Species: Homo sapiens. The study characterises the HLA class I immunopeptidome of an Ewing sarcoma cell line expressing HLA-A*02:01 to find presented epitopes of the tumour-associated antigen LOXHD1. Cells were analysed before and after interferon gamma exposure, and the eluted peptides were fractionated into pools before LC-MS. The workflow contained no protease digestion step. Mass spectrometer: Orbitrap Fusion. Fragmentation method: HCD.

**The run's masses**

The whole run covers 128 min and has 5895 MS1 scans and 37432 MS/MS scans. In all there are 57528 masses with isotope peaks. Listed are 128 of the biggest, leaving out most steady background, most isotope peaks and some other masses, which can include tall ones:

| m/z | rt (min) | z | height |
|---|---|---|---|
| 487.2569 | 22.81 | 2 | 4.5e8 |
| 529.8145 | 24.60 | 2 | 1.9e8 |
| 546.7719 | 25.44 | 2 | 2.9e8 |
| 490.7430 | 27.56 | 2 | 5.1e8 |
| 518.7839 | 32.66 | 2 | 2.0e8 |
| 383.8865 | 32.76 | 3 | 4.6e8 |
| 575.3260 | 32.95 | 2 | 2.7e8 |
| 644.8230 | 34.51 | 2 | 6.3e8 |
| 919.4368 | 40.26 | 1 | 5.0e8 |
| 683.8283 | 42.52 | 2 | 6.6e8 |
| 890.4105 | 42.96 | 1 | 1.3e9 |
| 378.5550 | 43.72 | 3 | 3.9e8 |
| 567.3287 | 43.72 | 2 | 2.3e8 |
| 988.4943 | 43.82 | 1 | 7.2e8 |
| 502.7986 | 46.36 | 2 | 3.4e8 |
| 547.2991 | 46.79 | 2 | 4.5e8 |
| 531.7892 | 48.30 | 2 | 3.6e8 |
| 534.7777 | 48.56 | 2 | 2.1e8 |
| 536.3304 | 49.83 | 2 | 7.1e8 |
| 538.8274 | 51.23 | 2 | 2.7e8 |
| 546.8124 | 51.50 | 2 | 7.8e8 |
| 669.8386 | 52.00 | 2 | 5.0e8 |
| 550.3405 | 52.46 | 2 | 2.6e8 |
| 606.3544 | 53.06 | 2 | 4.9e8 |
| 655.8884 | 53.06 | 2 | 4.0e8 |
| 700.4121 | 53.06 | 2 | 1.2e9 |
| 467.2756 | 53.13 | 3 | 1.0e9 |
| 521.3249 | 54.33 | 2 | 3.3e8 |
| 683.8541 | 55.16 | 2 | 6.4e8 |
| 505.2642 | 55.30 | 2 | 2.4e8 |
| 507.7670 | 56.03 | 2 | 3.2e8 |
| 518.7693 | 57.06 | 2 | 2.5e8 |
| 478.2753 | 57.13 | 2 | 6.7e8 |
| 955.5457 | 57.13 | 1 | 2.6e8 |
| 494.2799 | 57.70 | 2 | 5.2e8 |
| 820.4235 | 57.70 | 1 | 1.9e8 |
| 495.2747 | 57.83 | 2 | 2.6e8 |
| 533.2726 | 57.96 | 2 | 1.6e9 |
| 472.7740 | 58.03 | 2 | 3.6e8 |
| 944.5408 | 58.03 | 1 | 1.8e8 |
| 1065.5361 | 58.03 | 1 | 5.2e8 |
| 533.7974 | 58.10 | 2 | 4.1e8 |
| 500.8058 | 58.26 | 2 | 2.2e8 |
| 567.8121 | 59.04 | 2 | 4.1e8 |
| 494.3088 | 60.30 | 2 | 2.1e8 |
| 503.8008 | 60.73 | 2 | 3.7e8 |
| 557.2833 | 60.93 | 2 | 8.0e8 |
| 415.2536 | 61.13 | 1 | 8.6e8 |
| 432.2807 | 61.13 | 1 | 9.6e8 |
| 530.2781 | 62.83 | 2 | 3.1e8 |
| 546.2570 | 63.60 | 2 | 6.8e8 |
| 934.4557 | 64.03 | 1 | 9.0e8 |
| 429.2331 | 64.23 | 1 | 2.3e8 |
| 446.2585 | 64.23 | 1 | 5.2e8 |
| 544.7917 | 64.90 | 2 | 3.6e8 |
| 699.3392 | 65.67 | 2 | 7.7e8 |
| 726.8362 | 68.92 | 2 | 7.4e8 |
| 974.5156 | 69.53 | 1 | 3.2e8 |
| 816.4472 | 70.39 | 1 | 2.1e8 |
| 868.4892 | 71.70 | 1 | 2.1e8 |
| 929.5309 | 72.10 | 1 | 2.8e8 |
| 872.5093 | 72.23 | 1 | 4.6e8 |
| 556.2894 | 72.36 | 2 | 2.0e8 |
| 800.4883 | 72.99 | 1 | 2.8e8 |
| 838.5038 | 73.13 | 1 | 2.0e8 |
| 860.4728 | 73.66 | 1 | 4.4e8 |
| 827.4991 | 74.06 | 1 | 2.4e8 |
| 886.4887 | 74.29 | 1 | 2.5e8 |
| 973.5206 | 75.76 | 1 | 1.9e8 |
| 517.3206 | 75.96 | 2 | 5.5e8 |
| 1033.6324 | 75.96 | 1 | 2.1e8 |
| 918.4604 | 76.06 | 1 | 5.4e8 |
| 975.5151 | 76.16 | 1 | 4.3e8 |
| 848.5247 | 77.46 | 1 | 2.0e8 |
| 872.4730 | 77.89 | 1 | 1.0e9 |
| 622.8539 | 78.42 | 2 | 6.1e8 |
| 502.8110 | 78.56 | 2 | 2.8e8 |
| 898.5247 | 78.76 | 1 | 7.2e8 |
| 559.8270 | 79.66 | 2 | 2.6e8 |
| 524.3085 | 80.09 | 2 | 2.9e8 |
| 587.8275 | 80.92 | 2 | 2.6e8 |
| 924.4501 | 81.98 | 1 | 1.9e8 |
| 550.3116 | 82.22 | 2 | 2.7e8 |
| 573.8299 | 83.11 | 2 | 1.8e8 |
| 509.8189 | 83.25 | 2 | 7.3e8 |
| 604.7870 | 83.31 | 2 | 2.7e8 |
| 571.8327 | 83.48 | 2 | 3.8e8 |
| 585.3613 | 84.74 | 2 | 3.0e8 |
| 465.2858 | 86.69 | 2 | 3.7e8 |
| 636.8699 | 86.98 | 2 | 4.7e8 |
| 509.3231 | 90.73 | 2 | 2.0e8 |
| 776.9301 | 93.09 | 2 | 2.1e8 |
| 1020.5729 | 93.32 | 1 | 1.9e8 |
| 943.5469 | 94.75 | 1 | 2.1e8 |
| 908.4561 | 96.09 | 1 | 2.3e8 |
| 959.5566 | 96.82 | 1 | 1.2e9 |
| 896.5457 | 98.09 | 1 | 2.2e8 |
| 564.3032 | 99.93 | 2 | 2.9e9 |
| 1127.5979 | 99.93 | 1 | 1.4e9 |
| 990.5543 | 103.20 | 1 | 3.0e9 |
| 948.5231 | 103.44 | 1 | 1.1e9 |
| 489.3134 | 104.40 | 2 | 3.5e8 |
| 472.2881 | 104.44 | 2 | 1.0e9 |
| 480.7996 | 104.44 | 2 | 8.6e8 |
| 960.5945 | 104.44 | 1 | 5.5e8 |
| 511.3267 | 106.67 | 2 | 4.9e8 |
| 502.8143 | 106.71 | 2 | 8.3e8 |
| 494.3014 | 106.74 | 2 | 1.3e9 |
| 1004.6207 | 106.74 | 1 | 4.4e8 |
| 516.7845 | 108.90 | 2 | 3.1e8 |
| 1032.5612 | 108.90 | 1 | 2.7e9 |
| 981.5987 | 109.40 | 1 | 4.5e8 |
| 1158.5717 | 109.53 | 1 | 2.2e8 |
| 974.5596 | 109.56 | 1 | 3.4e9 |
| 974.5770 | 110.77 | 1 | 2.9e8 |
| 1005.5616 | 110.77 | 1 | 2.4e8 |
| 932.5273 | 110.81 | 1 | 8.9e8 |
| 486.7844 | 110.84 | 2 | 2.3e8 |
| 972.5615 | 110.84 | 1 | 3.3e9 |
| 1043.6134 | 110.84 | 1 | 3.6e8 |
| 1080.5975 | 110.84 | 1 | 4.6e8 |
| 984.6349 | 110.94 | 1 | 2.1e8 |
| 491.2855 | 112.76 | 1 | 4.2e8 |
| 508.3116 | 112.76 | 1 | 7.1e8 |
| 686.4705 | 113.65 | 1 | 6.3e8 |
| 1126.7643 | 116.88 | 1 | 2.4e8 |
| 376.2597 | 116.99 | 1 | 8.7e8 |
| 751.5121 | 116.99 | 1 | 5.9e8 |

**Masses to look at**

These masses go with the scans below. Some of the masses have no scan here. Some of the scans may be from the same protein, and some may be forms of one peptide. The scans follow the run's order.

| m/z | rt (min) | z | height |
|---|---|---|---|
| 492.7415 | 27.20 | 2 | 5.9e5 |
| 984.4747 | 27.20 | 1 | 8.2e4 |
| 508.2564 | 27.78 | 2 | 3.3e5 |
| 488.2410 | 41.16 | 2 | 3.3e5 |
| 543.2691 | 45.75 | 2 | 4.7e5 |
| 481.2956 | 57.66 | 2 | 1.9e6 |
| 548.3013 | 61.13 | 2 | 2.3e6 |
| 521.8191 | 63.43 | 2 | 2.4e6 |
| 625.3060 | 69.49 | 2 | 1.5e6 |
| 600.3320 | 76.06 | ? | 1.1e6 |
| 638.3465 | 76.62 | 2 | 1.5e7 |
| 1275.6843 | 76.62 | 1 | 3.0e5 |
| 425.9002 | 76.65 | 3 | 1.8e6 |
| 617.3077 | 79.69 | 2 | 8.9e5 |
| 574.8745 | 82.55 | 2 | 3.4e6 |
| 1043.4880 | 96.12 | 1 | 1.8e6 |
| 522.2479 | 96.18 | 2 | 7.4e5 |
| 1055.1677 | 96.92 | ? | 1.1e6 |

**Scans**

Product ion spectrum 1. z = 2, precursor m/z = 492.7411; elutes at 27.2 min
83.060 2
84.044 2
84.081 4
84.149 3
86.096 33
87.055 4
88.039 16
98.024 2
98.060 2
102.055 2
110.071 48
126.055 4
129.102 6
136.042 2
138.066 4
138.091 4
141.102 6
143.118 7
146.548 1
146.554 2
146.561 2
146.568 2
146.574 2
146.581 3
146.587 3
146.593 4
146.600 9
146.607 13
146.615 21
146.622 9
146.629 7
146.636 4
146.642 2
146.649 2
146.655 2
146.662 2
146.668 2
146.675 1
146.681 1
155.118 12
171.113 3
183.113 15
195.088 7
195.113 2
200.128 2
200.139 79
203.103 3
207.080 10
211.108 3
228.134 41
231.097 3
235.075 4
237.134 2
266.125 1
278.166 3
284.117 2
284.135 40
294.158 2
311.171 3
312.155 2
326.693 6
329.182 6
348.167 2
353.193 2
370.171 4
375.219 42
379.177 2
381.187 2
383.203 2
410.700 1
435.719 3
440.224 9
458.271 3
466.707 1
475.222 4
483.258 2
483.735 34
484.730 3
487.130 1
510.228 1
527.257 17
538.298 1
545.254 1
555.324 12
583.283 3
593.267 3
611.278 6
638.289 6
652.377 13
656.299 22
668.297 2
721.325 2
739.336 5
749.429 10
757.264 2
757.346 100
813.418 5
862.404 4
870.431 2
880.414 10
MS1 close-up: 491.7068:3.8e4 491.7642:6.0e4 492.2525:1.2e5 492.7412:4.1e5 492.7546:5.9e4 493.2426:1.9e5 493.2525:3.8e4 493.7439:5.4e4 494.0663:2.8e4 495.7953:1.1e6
Candidate sequences: {"NLTESGVHGA": 0.99}
Source protein: Liprin-alpha-3 (PPFIA3, O75145)
Peaks accounted for:
y8 757.346
a2 200.139
Imm-H 110.071
b2 228.134
y3 284.135
p-H2O++ 483.735
Imm-L/I 86.096
y7 656.299
y6 527.257
y5 440.224
HG internal 195.088
y7-H2O 638.289
b3 329.182
y8-H2O 739.336
a1 87.055
y8-H2O++ 370.171
b2-NH3 211.108
TE internal 231.097
TE-CO internal 203.103
y9++ 435.719
b3-H2O 311.171
y4 383.203
b3-NH3 312.155
SGVH internal 381.187
y8++ 379.177
VH internal 237.134
y9 870.431
Imm-E 102.055
GVH internal 294.158
Imm-E-H2O 84.044
b5 545.254
b8-H2O++ 410.700
y3-H2O 266.125

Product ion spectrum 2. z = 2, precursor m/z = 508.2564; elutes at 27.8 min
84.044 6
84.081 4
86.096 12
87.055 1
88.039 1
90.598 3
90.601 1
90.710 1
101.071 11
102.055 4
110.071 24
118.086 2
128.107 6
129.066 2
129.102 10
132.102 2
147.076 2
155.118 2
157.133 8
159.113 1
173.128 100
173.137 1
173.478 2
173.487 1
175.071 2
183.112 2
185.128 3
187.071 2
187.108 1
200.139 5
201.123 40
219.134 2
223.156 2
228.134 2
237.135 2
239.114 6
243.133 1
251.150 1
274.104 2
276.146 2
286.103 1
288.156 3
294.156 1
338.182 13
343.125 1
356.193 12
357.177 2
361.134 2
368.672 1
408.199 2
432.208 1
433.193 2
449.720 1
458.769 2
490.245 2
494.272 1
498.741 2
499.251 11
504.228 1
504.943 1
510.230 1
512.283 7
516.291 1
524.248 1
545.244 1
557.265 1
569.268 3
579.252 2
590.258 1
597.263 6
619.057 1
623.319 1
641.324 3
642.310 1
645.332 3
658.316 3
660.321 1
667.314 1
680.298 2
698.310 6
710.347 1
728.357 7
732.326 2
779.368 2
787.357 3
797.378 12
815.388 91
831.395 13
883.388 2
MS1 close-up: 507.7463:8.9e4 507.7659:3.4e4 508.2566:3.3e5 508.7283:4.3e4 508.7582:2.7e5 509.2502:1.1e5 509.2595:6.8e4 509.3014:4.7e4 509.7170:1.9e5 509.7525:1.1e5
Candidate sequences: {"TVSSEGVHTV": 0.99}
Source protein: EEF1A lysine methyltransferase 4 (EEF1AKMT4, P0DPD7) (or a close relative)
Peaks accounted for:
a2 173.128
y8 815.388
b2 201.123
Imm-H 110.071
y3-H2O 338.182
y3 356.193
b8 797.378
p-H2O++ 499.251
y5 512.283
y7 728.357
Imm-E-H2O 84.044
HT internal 239.114
Imm-E 102.055
b3 288.156
y6 641.324
y8++ 408.199
SS internal 175.071
SSEG internal 361.134
b8-H2O 779.368
EG internal 187.071
b4-H2O 357.177
y1 118.086
b2-H2O 183.112
SEG internal 274.104
y2 219.134
VH internal 237.135
SS-CO internal 147.076
y6-H2O 623.319
GVH internal 294.156
y5-H2O 494.272
y7-H2O 710.347
b7-H2O 642.310
b7 660.321
b9++ 449.720
VS-CO internal 159.113
b5 504.228
VS internal 187.108

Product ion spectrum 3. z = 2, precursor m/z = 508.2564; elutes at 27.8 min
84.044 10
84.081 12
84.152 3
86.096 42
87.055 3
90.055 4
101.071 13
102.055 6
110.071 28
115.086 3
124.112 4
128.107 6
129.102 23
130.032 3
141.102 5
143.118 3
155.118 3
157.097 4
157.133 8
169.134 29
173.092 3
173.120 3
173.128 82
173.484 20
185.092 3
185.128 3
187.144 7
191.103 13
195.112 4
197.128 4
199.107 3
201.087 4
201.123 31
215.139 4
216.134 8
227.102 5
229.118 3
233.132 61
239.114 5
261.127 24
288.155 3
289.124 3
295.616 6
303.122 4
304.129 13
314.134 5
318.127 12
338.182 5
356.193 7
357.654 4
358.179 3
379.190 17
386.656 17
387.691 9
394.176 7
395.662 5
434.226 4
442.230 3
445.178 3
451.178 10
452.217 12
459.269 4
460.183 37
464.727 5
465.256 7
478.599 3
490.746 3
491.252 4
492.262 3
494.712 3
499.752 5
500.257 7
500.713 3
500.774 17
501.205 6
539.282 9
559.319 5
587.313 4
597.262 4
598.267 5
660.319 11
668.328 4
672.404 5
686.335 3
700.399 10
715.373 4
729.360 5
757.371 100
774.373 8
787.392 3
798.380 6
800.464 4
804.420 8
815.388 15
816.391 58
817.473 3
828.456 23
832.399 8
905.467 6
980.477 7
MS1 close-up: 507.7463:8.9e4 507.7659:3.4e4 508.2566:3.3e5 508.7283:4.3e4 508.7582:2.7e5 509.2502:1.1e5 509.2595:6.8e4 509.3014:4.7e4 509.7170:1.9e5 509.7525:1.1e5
Same precursor as scan 2 and at about the same time. The peaks in common include scan 2's b2, b3, b7, y3 and y8.
Candidate sequences: {"TVSSEGVHTV": 0.65}
Source protein: EEF1A lysine methyltransferase 4 (EEF1AKMT4, P0DPD7) (or a close relative), if the peptide is right
Peaks accounted for:
a2 173.128
b2 201.123
Imm-H 110.071
y8 815.388
b7 660.319
Imm-E-H2O 84.044
y3 356.193
Imm-E 102.055
y3-H2O 338.182
b3 288.155

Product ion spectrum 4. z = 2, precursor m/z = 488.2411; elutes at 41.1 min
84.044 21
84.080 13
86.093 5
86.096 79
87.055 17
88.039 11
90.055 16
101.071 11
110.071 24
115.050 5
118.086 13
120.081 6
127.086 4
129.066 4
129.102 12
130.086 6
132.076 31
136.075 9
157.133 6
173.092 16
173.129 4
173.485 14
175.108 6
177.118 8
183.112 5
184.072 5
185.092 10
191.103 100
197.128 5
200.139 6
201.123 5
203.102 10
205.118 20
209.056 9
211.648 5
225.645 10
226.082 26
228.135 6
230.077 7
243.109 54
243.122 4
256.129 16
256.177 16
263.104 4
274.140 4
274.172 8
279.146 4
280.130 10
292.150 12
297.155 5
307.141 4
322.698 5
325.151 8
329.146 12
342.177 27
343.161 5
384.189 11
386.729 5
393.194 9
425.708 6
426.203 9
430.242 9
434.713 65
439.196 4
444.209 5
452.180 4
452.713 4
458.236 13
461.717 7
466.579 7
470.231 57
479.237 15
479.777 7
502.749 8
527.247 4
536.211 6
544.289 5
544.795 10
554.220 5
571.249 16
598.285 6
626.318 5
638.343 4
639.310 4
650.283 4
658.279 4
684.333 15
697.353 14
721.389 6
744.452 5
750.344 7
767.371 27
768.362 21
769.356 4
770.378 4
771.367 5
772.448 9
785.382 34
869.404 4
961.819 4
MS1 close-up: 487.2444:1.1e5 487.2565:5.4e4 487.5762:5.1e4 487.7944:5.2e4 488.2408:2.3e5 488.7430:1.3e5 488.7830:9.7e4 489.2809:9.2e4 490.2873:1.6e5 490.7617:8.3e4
Candidate sequences: {"NQVNDLTTA": 0.99}
Source protein: Small kinetochore-associated protein (KNSTRN, Q9Y448)
Peaks accounted for:
y2 191.103
Imm-L/I 86.096
b2 243.109
b7 785.382
b7-H2O 767.371
b3 342.177
b2-NH3 226.082
b7-NH3 768.362
Imm-Q-NH3 84.044
a1 87.055
y2-H2O 173.092
b5 571.249
y1 90.055
b6 684.333
p-H2O++ 479.237
y3 292.150
VND internal 329.146
Imm-D 88.039
Imm-Q 101.071
TT-H2O internal 185.092
TT internal 203.102
b3-NH3 325.151
ND internal 230.077
QV internal 228.135
TT-CO internal 175.108
QV-CO internal 200.139
NDLT internal 444.209
NDL internal 343.161
b5-NH3 554.220
y3-H2O 274.140
b4-NH3 439.196
b8-NH3 869.404

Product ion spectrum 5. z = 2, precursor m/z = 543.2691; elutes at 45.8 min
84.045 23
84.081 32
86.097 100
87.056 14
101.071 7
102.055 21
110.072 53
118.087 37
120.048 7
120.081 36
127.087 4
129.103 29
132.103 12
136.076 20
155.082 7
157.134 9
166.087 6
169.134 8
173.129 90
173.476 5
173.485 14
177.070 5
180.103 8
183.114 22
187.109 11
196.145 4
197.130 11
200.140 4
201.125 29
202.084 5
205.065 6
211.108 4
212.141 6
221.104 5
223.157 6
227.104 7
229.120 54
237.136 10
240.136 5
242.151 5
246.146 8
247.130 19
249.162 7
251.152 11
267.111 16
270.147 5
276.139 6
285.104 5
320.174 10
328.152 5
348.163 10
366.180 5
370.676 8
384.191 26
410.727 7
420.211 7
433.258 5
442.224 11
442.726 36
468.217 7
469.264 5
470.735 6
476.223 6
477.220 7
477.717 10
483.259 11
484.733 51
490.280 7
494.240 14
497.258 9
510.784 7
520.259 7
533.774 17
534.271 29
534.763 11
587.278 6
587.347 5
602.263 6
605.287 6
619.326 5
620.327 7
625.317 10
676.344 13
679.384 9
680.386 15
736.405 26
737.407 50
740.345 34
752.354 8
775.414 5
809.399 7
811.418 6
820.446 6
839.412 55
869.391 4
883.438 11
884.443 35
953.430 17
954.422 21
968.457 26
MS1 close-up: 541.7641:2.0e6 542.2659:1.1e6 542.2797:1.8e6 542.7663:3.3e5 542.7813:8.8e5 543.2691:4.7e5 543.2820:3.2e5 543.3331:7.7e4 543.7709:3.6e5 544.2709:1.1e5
Candidate sequences: {"VM[+15.9949]HLQDVEV": 0.80}
Source protein: E3 ubiquitin-protein ligase TRIM4 (TRIM4, Q9C037), if the peptide is right
Peaks accounted for:
Imm-L/I 86.097
b7 839.412
y2-H2O 229.120
Imm-H 110.072
b8++ 484.733
y1 118.087
b6 740.345
p-H2O++ 534.271
b8 968.457
Imm-E-H2O 84.045
b2-CH4SO 183.114
Imm-E 102.055
y2 247.130
HLQD internal 494.240
b6-CH4SO 676.344
p-NH3++ 534.763
b3-CH4SO 320.174
b5 625.317
b4 497.258
b6++ 370.676
Imm-Q 101.071
b7++ 420.211
b8-NH3++ 476.223
a7 811.418
a4 469.264
b4-CH4SO 433.258
b7-CH4SO 775.414
Further peaks fit a co-eluting peptide: SLM[+15.9949]GPVVHEV, 2+, precursor 542.28. Ions: b2 201.125, b3 348.163, y3 384.191, y4 483.259, y6 679.384, y7 736.405, y8 883.438

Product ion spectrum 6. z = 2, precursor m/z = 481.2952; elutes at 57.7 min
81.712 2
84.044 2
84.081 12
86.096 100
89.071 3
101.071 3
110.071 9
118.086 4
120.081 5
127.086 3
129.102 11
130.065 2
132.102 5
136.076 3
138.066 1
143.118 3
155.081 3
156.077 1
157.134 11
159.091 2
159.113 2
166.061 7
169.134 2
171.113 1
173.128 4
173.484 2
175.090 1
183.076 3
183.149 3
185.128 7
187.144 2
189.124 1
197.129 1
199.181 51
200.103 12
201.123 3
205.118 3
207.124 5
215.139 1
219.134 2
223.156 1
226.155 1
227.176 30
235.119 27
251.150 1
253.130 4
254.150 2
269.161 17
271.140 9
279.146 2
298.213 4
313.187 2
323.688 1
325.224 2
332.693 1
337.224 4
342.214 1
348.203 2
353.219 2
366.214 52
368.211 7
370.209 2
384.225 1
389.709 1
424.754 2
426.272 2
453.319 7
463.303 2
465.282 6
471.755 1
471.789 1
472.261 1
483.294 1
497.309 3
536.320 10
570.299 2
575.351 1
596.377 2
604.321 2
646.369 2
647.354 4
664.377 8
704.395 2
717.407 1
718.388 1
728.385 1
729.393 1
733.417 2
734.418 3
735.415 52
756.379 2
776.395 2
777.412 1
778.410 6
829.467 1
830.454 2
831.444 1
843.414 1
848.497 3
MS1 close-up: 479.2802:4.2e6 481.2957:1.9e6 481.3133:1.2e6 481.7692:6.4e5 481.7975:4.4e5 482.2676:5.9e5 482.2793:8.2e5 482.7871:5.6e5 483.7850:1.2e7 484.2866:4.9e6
Candidate sequences: {"IIAQAVPHI": 0.99}
Source protein: Ran-binding protein 6 (RANBP6, O60518)
Peaks accounted for:
Imm-L/I 86.096
y7 735.415
y3 366.214
a2 199.181
b2 227.176
PH internal 235.119
y2 269.161
AQ internal 200.103
IA-CO internal 157.134
y5 536.320
Imm-H 110.071
AQA internal 271.140
y6 664.377
y7++ 368.211
IA internal 185.128
y4 465.282
y1 132.102
PH-CO internal 207.124
y6-NH3 647.354
b3 298.213
AV-CO internal 143.118
y8 848.497
b5 497.309
Imm-Q 101.071
Imm-Q-NH3 84.044
b4 426.272
y3-H2O 348.203
b6 596.377
VP-CO internal 169.134
y8++ 424.754
AQAV internal 370.209
IAQ internal 313.187
y7-NH3 718.388
y2-H2O 251.150
IAQA internal 384.225
VP internal 197.129
AV internal 171.113
y6++ 332.693

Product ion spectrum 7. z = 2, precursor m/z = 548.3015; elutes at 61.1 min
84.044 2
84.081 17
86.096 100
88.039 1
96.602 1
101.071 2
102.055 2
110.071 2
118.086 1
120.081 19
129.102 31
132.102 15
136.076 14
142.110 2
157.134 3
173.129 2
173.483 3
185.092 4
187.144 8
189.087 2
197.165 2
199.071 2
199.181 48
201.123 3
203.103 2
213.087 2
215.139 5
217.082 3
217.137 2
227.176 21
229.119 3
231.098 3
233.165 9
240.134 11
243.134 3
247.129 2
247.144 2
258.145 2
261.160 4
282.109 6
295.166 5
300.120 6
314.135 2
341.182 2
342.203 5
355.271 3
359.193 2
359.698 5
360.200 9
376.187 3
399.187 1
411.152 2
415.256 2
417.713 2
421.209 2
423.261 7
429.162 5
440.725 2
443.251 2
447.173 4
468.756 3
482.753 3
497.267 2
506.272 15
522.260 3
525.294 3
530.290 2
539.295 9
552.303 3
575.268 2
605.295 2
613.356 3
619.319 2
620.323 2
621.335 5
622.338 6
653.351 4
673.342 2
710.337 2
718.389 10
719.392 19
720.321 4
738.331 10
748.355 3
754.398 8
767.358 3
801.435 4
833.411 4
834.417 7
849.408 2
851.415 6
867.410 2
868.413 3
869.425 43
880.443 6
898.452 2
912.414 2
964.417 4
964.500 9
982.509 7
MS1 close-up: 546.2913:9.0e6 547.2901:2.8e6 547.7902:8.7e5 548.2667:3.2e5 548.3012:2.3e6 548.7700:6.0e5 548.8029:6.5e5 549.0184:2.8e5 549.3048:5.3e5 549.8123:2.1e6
Candidate sequences: {"LLDTTEKYL": 0.99}
Source protein: Zinc finger protein 561 (ZNF561, Q8N587)
Peaks accounted for:
Imm-L/I 86.096
a2 199.181
y7 869.425
b2 227.176
Imm-K-NH3 84.081
y1 132.102
Imm-Y 136.076
EK-H2O internal 240.134
p-H2O++ 539.295
b8 964.500
y6 754.398
y3 423.261
y8 982.509
y7-H2O 851.415
y2 295.166
b3 342.203
y5 653.351
TT-H2O internal 185.092
DTTE internal 447.173
b7 801.435
DT internal 217.082
b8++ 482.753
LD internal 229.119
TEKY internal 522.260
y4 552.303
TE internal 231.098
LD-CO internal 201.123
EK internal 258.145
DT-H2O internal 199.071
Imm-E-H2O 84.044
TE-H2O internal 213.087
EKY internal 421.209
TEK internal 359.193
TT internal 203.103
DT-CO internal 189.087
Imm-E 102.055
b4 443.251
a4 415.256
TEK-H2O internal 341.182
b6 673.342
Imm-D 88.039

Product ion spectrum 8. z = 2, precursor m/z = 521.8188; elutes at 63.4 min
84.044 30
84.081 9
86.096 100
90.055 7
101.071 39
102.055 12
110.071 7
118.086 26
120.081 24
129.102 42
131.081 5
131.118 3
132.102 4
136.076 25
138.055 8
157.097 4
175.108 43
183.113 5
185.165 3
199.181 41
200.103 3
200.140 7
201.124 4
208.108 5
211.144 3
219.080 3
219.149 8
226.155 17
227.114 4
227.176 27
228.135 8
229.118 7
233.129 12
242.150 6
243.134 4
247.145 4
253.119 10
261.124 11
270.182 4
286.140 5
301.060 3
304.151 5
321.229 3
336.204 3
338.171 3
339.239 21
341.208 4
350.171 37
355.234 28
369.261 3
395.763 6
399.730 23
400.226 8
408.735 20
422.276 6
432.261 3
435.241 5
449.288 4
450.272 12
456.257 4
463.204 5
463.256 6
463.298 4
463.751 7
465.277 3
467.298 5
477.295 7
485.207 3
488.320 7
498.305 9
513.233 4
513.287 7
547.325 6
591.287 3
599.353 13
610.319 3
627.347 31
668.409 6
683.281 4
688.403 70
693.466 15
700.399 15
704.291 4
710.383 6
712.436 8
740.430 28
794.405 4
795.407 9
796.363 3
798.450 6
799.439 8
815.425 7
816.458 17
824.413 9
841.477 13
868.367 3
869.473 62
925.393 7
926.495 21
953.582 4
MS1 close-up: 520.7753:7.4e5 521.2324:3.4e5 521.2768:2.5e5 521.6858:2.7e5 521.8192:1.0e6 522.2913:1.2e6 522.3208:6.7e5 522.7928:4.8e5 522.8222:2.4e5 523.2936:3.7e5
Candidate sequences: {"LLQPKIPYA": 0.99}
Source protein: Protein angel homolog 2 (ANGEL2, Q5VTE6)
Peaks accounted for:
Imm-L/I 86.096
y6 688.403
a2 199.181
Imm-Q 101.071
y3 350.171
Imm-Q-NH3 84.044
b3 355.234
b2 227.176
Imm-Y 136.076
PKI internal 339.239
y7++ 408.735
y7 816.458
b6 693.466
PKIPY internal 599.353
y2 253.119
Imm-K-NH3 84.081
y7-NH3 799.439
y7-NH3++ 400.226
y1 90.055
b8++ 477.295
b7++ 395.763
y4 463.256
LQPK internal 467.298
b8 953.582
y8++ 465.277
Further peaks fit a co-eluting peptide: RVLEELEGV, 2+, precursor 522.29. Ions: y1 118.086, y2 175.108, y3 304.151, b3 369.261, b4 498.305, b5 627.347, b6 740.430, b7 869.473, b8 926.495

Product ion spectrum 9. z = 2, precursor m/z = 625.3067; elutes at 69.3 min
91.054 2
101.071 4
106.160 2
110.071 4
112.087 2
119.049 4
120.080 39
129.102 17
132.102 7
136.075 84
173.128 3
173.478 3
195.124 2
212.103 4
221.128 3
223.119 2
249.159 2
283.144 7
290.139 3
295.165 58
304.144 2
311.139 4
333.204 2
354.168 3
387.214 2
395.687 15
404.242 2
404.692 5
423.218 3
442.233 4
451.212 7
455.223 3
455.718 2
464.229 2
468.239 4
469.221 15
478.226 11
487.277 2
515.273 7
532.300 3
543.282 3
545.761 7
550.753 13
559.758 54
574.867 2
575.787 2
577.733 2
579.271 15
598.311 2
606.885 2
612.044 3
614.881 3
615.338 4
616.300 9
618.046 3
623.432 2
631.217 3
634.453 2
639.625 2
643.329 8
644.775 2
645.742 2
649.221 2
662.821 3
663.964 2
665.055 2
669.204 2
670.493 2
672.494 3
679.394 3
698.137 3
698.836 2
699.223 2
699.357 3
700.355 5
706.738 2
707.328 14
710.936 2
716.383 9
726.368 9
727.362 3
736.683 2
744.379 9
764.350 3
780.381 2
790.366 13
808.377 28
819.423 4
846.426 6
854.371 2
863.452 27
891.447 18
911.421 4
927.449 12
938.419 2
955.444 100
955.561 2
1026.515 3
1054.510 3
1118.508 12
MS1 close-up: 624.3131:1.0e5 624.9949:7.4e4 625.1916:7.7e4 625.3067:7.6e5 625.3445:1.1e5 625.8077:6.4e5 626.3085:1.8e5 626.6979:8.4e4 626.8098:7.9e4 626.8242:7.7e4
Candidate sequences: {"RM[+15.9949]FQQTFYL": 0.99}
Source protein: Exportin-6 (XPO6, Q96QU8)
Peaks accounted for:
b7 955.444
Imm-Y 136.075
y2 295.165
b8++ 559.758
Imm-F 120.080
b6 808.377
b7-CH4SO 891.447
b7-H2O++ 469.221
b4 579.271
b6-H2O++ 395.687
b5 707.328
b6-H2O 790.366
b8-H2O++ 550.753
b8 1118.508
a7 927.449
b7++ 478.226
p-H2O++ 616.300
b6-CH4SO 744.379
b5-CH4SO 643.329
b4-CH4SO 515.273
FY-CO internal 283.144
b3 451.212
y1 132.102
b6++ 404.692
y3 442.233
Imm-Q 101.071
FY internal 311.139
b8-CH4SO 1054.510
b4++ 290.139
a3 423.218
y4 543.282
b5++ 354.168
b3-CH4SO 387.214
Imm-R-NH3 112.087
b7-NH3 938.419
a6 780.381
b2 304.144

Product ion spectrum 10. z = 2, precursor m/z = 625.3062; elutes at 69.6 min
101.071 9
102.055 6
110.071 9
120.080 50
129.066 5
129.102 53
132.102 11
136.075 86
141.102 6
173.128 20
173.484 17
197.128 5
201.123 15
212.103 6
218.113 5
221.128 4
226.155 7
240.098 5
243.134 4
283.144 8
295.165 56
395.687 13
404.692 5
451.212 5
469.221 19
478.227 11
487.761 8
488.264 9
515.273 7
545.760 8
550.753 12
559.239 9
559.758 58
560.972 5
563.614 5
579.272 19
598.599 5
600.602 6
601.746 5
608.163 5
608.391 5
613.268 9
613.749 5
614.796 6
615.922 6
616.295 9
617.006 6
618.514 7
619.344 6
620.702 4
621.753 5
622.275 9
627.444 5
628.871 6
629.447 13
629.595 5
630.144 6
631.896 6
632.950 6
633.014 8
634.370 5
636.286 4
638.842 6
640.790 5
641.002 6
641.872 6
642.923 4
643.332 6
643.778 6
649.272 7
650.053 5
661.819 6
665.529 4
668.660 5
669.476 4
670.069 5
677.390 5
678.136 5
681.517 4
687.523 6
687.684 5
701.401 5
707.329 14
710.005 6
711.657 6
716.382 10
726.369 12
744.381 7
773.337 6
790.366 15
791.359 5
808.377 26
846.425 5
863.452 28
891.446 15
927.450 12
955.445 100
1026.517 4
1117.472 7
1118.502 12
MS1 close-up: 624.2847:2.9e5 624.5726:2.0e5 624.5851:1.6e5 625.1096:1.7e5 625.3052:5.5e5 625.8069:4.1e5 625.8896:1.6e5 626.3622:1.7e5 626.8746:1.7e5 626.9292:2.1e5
Same precursor as scan 9 and at about the same time. Recurring here: scan 9's b6, b6++, b7, b7++, b8, b8++, y1 and y2.
Candidate sequences: {"RM[+15.9949]FQQTFYL": 0.99}
Source protein: Exportin-6 (XPO6, Q96QU8)
Peaks accounted for:
b7 955.445
Imm-Y 136.075
b8++ 559.758
y2 295.165
Imm-F 120.080
b6 808.377
b4 579.272
b7-H2O++ 469.221
b6-H2O 790.366
b7-CH4SO 891.446
b5 707.329
b6-H2O++ 395.687
a7 927.450
b8 1118.502
b8-H2O++ 550.753
y1 132.102
b7++ 478.227
Imm-Q 101.071
p-H2O++ 616.295
b4-CH4SO 515.273
b6-CH4SO 744.381
b5-CH4SO 643.332
b6++ 404.692
b3 451.212

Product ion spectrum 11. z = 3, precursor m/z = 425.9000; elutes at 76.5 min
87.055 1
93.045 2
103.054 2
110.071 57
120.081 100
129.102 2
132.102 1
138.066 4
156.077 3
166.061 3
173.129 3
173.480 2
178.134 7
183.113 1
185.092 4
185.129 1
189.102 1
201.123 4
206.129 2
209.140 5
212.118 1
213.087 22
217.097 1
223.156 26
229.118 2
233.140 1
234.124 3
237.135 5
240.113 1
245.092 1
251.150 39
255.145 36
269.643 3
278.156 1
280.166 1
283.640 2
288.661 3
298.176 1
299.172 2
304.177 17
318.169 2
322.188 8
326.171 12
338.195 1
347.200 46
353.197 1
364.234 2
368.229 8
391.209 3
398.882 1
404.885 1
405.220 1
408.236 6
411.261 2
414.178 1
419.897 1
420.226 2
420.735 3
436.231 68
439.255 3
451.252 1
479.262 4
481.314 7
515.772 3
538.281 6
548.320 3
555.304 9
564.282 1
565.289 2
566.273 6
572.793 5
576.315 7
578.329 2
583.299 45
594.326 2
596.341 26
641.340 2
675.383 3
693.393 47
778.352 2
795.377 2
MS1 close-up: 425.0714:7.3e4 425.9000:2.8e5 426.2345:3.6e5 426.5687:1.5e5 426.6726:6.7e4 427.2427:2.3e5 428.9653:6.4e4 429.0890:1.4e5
Candidate sequences: {"HLANFPDIIHV": 0.99}
Source protein: Sorting nexin-18 (SNX18, Q96RF0)
Peaks accounted for:
Imm-F 120.081
b4 436.231
Imm-H 110.071
y6 693.393
y6++ 347.200
b5 583.299
b2 251.150
y2 255.145
a2 223.156
y5 596.341
PD internal 213.087
b3-H2O 304.177
PDI internal 326.171
a5 555.304
y3 368.229
b3 322.188
y4 481.314
PDIIH internal 576.315
b5-NH3 566.273
a4 408.236
y2-H2O 237.135
PD-CO internal 185.092
DI-CO internal 201.123
DIIH internal 479.262
y6-H2O 675.383
y7++ 420.735
PDII internal 439.255
b7 795.377
y5-H2O 578.329
p-NH3+++ 420.226
IIH internal 364.234
b5-NH3++ 283.640
b7-NH3 778.352
DI internal 229.118
LAN internal 299.172
b5-H2O 565.289
y6-H2O++ 338.195
p-H2O+++ 419.897
LA internal 185.129
Imm-N 87.055
b2-H2O 233.140

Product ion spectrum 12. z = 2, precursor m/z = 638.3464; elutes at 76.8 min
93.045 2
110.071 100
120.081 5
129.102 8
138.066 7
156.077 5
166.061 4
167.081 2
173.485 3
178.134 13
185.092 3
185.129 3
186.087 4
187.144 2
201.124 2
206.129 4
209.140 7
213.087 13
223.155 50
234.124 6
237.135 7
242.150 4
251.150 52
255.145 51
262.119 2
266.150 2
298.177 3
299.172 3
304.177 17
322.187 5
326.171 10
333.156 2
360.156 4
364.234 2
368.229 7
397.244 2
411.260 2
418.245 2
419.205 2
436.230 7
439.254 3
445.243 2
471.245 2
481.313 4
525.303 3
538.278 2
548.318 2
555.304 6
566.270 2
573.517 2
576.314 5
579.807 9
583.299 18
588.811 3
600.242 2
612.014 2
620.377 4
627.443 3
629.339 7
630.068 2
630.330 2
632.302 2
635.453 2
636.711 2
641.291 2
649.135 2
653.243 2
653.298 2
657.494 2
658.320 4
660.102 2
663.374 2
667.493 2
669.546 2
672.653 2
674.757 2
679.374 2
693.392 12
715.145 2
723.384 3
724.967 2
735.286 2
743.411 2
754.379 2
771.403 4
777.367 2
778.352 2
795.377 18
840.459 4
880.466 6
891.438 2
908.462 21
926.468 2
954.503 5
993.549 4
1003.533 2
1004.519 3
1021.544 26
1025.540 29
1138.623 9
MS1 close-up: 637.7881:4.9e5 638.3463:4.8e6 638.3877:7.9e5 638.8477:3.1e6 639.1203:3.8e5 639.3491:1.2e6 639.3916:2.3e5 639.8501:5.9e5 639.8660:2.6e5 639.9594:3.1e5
The same neutral mass as scan 11, in a different charge state and at about the same time. Recurring here: scan 11's b3, b4, b5, b7, y2, y3, y4 and y6.
Candidate sequences: {"HLANFPDIIHV": 0.99}
Source protein: Sorting nexin-18 (SNX18, Q96RF0)
Peaks accounted for:
Imm-H 110.071
b2 251.150
y2 255.145
a2 223.155
y9 1025.540
b9 1021.544
b8 908.462
b5 583.299
b7 795.377
b3-H2O 304.177
PD internal 213.087
y6 693.392
PDI internal 326.171
y10 1138.623
b10++ 579.807
p-H2O++ 629.339
y2-H2O 237.135
y3 368.229
b4 436.230
a5 555.304
a8 880.466
NF-CO internal 234.124
y8 954.503
PDIIH internal 576.314
Imm-F 120.081
b3 322.187
y7 840.459
y4 481.313
FPD internal 360.156
AN internal 186.087
a9 993.549
LAN internal 299.172
LA internal 185.129
PDII internal 439.254
PD-CO internal 185.092
b9-NH3 1004.519
ANF internal 333.156
b8-NH3 891.438
IIH internal 364.234
b5-NH3 566.270
b9-H2O 1003.533
b4-NH3 419.205
NF internal 262.119
b7-NH3 778.352
b7-H2O 777.367

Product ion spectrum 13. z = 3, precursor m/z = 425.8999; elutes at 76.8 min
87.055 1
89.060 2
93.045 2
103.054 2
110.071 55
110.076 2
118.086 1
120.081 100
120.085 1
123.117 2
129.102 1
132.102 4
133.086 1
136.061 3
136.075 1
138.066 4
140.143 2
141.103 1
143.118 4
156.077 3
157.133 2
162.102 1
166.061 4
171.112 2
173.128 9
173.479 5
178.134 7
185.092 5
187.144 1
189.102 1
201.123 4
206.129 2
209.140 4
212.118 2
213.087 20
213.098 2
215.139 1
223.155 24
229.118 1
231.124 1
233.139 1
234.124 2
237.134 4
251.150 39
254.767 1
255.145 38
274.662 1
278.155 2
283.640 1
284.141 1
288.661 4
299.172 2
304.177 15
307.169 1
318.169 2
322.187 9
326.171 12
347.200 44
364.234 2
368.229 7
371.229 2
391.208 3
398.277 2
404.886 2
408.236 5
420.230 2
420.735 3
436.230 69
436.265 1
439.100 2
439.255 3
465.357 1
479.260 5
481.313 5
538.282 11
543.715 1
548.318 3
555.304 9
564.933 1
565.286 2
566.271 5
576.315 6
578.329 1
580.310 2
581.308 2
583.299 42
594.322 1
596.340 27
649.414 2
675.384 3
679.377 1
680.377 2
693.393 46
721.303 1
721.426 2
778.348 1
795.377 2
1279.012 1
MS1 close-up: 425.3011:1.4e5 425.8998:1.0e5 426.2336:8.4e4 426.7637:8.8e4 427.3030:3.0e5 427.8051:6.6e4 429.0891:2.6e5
The same precursor as scan 11 and at about the same time. Recurring here: that scan's b7, y2, y3, y4, y5, y6, y6++ and y7++.
Candidate sequences: {"HLANFPDIIHV": 0.99}
Source protein: Sorting nexin-18 (SNX18, Q96RF0)
Peaks accounted for:
Imm-F 120.081
b4 436.230
Imm-H 110.071
y6 693.393
y6++ 347.200
b5 583.299
b2 251.150
y2 255.145
y5 596.340
a2 223.155
PD internal 213.087
b3-H2O 304.177
PDI internal 326.171
a5 555.304
b3 322.187
y3 368.229
PDIIH internal 576.315
a4 408.236
DIIH internal 479.260
b5-NH3 566.271
y4 481.313
PD-CO internal 185.092
DI-CO internal 201.123
y2-H2O 237.134
y6-H2O 675.384
PDII internal 439.255
y7++ 420.735
IIH internal 364.234
LAN internal 299.172
b7 795.377
b5-H2O 565.286
b2-H2O 233.139
DI internal 229.118
b5-NH3++ 283.640
b7-NH3 778.348
Imm-N 87.055
y5-H2O 578.329
y1 118.086

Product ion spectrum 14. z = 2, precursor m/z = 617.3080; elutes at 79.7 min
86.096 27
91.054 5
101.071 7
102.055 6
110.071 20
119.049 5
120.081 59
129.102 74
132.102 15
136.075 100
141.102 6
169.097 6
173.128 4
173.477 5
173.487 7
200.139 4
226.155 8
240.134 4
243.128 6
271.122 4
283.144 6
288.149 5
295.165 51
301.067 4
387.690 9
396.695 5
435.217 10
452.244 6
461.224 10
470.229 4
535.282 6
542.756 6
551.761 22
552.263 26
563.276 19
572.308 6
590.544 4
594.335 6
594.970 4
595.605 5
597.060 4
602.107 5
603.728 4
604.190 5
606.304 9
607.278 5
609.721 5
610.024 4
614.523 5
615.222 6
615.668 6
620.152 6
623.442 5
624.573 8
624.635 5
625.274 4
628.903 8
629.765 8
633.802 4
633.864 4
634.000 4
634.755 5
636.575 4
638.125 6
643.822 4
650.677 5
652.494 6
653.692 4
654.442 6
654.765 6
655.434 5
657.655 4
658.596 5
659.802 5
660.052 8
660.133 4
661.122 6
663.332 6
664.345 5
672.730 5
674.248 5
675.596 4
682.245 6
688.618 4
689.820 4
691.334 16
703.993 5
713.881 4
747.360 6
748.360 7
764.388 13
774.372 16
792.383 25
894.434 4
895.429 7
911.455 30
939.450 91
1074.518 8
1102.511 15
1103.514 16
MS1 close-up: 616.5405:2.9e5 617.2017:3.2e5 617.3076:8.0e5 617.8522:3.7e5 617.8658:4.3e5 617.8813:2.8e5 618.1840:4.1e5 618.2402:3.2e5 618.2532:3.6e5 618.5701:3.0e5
Compared with scan 10, the neutral mass is about 16.00 Da lighter. Recurring here: that scan's y1 and y2. Moved by the same mass, divided by the ion's charge: that scan's b3 to 435.217, b4 to 563.276, b5 to 691.334, b6 to 792.383, b6++ to 396.695.
Candidate sequences: {"RMFQQTFYL": 0.99}
Source protein: Exportin-6 (XPO6, Q96QU8)
Peaks accounted for:
Imm-Y 136.075
b7 939.450
Imm-F 120.081
y2 295.165
a7 911.455
Imm-L/I 86.096
b8++ iso1 552.263
b6 792.383
b8++ 551.761
b4 563.276
b5 691.334
b6-H2O 774.372
b8 iso1 1103.514
y1 132.102
b8 1102.511
a6 764.388
b7-H2O++ 461.224
b3 435.217
b6-H2O++ 387.690
a8 1074.518
Imm-Q 101.071
b8-H2O++ 542.756
a4 535.282
b6++ 396.695
b2 288.149
b2-NH3 271.122
b7++ 470.229

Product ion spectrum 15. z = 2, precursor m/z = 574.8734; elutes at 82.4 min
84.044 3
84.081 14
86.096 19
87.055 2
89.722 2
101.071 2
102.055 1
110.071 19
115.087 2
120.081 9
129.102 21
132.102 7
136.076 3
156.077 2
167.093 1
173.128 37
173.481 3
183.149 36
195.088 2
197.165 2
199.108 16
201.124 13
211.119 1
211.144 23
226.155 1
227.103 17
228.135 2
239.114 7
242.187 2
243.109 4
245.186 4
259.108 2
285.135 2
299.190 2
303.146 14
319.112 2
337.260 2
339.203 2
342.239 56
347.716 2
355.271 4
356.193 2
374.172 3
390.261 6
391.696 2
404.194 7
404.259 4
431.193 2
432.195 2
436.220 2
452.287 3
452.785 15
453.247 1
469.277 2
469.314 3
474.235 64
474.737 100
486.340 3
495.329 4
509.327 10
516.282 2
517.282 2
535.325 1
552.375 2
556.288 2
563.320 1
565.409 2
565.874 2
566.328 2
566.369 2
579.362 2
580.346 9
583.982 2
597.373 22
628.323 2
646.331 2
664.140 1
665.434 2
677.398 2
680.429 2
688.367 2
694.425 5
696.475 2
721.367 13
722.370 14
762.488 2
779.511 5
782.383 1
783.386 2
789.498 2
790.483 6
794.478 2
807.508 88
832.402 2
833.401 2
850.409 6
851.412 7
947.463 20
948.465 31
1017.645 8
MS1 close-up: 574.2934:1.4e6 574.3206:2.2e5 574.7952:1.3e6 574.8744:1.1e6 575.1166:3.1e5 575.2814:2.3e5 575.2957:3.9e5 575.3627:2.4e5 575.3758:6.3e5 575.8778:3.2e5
Candidate sequences: {"KLLNQPIPIL": 0.99}
Source protein: Exportin-6 (XPO6, Q96QU8)
Peaks accounted for:
b7 807.508
y3 342.239
b5 597.373
Imm-L/I 86.096
b8++ 452.785
Imm-K-NH3 84.081
b9++ 509.327
b5-NH3 580.346
b9 1017.645
y1 132.102
b7-NH3 790.483
a7 779.511
b6 694.425
b7++ 404.259
b3 355.271
y2 245.186
b4-NH3 452.287
Imm-Q-NH3 84.044
b4 469.314
y5 552.375
b6++ 347.716
LNQ internal 356.193
b5++ 299.190
Imm-Q 101.071
b3-H2O 337.260
Imm-N 87.055
b2 242.187
p-H2O++ 565.874
b6-NH3++ 339.203
LLNQ internal 469.277
b5-H2O 579.362
y7 794.478
b7-H2O 789.498
b6-NH3 677.398
y6 680.429
LNQP internal 453.247

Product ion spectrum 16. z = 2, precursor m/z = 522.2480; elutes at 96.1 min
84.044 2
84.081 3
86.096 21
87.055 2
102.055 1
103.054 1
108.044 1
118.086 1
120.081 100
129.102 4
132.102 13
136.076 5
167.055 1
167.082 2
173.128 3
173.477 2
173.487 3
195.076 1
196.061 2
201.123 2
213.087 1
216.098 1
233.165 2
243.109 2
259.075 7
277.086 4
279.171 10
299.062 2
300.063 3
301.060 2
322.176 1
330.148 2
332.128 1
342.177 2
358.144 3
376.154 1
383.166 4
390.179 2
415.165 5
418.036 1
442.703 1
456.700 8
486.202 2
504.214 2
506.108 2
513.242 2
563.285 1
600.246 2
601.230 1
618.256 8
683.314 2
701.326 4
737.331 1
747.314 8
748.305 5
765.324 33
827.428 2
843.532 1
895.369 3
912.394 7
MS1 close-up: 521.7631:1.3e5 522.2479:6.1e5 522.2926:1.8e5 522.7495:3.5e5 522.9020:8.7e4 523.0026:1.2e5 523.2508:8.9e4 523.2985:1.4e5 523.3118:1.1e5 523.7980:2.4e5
Candidate sequences: {"EM[+15.9949]VGANFFL": 0.99}
Source protein: Sorting nexin-18 (SNX18, Q96RF0)
Peaks accounted for:
Imm-F 120.081
b7 765.324
Imm-L/I 86.096
y1 132.102
y2 279.171
b7-H2O 747.314
b6 618.256
b2-H2O 259.075
b8 912.394
b4-H2O 415.165
b7-NH3 748.305
b2 277.086
b7-CH4SO 701.326
b3-H2O 358.144
b8-NH3 895.369
VGAN internal 342.177
b5-H2O 486.202
b5 504.214
p-H2O++ 513.242
Imm-N 87.055
GANF internal 390.179
GAN internal 243.109
b6-H2O 600.246
Imm-E-H2O 84.044
b3 376.154
b6-NH3 601.230
b2-CH4SO 213.087
a7 737.331
a1 102.055

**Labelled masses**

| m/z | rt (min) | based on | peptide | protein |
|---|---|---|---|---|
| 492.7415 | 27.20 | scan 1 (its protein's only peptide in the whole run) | NLTESGVHGA | PPFIA3 (rests on one peptide) |
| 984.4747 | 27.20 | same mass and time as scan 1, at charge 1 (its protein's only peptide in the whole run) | NLTESGVHGA | PPFIA3 (rests on one peptide) |
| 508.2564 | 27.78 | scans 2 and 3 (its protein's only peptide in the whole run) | TVSSEGVHTV | EEF1AKMT4 (or a close relative) (rests on one peptide) |
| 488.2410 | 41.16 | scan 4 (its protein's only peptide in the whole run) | NQVNDLTTA | KNSTRN (rests on one peptide) |
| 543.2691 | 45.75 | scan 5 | VM[+15.9949]HLQDVEV (uncertain) | TRIM4, if the peptide is right |
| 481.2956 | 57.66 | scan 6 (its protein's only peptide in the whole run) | IIAQAVPHI | RANBP6 (rests on one peptide) |
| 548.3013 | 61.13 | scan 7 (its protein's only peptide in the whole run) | LLDTTEKYL | ZNF561 (rests on one peptide) |
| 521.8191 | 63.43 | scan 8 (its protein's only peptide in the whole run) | LLQPKIPYA | ANGEL2 (rests on one peptide) |
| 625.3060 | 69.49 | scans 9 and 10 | RM[+15.9949]FQQTFYL | XPO6 |
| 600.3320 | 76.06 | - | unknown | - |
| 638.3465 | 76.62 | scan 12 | HLANFPDIIHV | SNX18 |
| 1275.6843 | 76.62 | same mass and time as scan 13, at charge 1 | HLANFPDIIHV | SNX18 |
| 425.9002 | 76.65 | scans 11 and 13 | HLANFPDIIHV | SNX18 |
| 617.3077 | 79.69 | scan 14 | RMFQQTFYL | XPO6 |
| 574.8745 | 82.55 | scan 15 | KLLNQPIPIL | XPO6 |
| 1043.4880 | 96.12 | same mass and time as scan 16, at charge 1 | EM[+15.9949]VGANFFL | SNX18 |
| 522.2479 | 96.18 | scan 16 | EM[+15.9949]VGANFFL | SNX18 |
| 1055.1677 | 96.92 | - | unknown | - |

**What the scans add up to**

- Scans 9, 10, 14 and 15: 2 peptides of Exportin-6 (XPO6, Q96QU8). These scans cover residues 229-238 and 335-343 of its 1125 residues.
- Scans 11, 12, 13 and 16: 2 peptides of Sorting nexin-18 (SNX18, Q96RF0). These scans cover residues 401-409 and 528-538 of its 628 residues.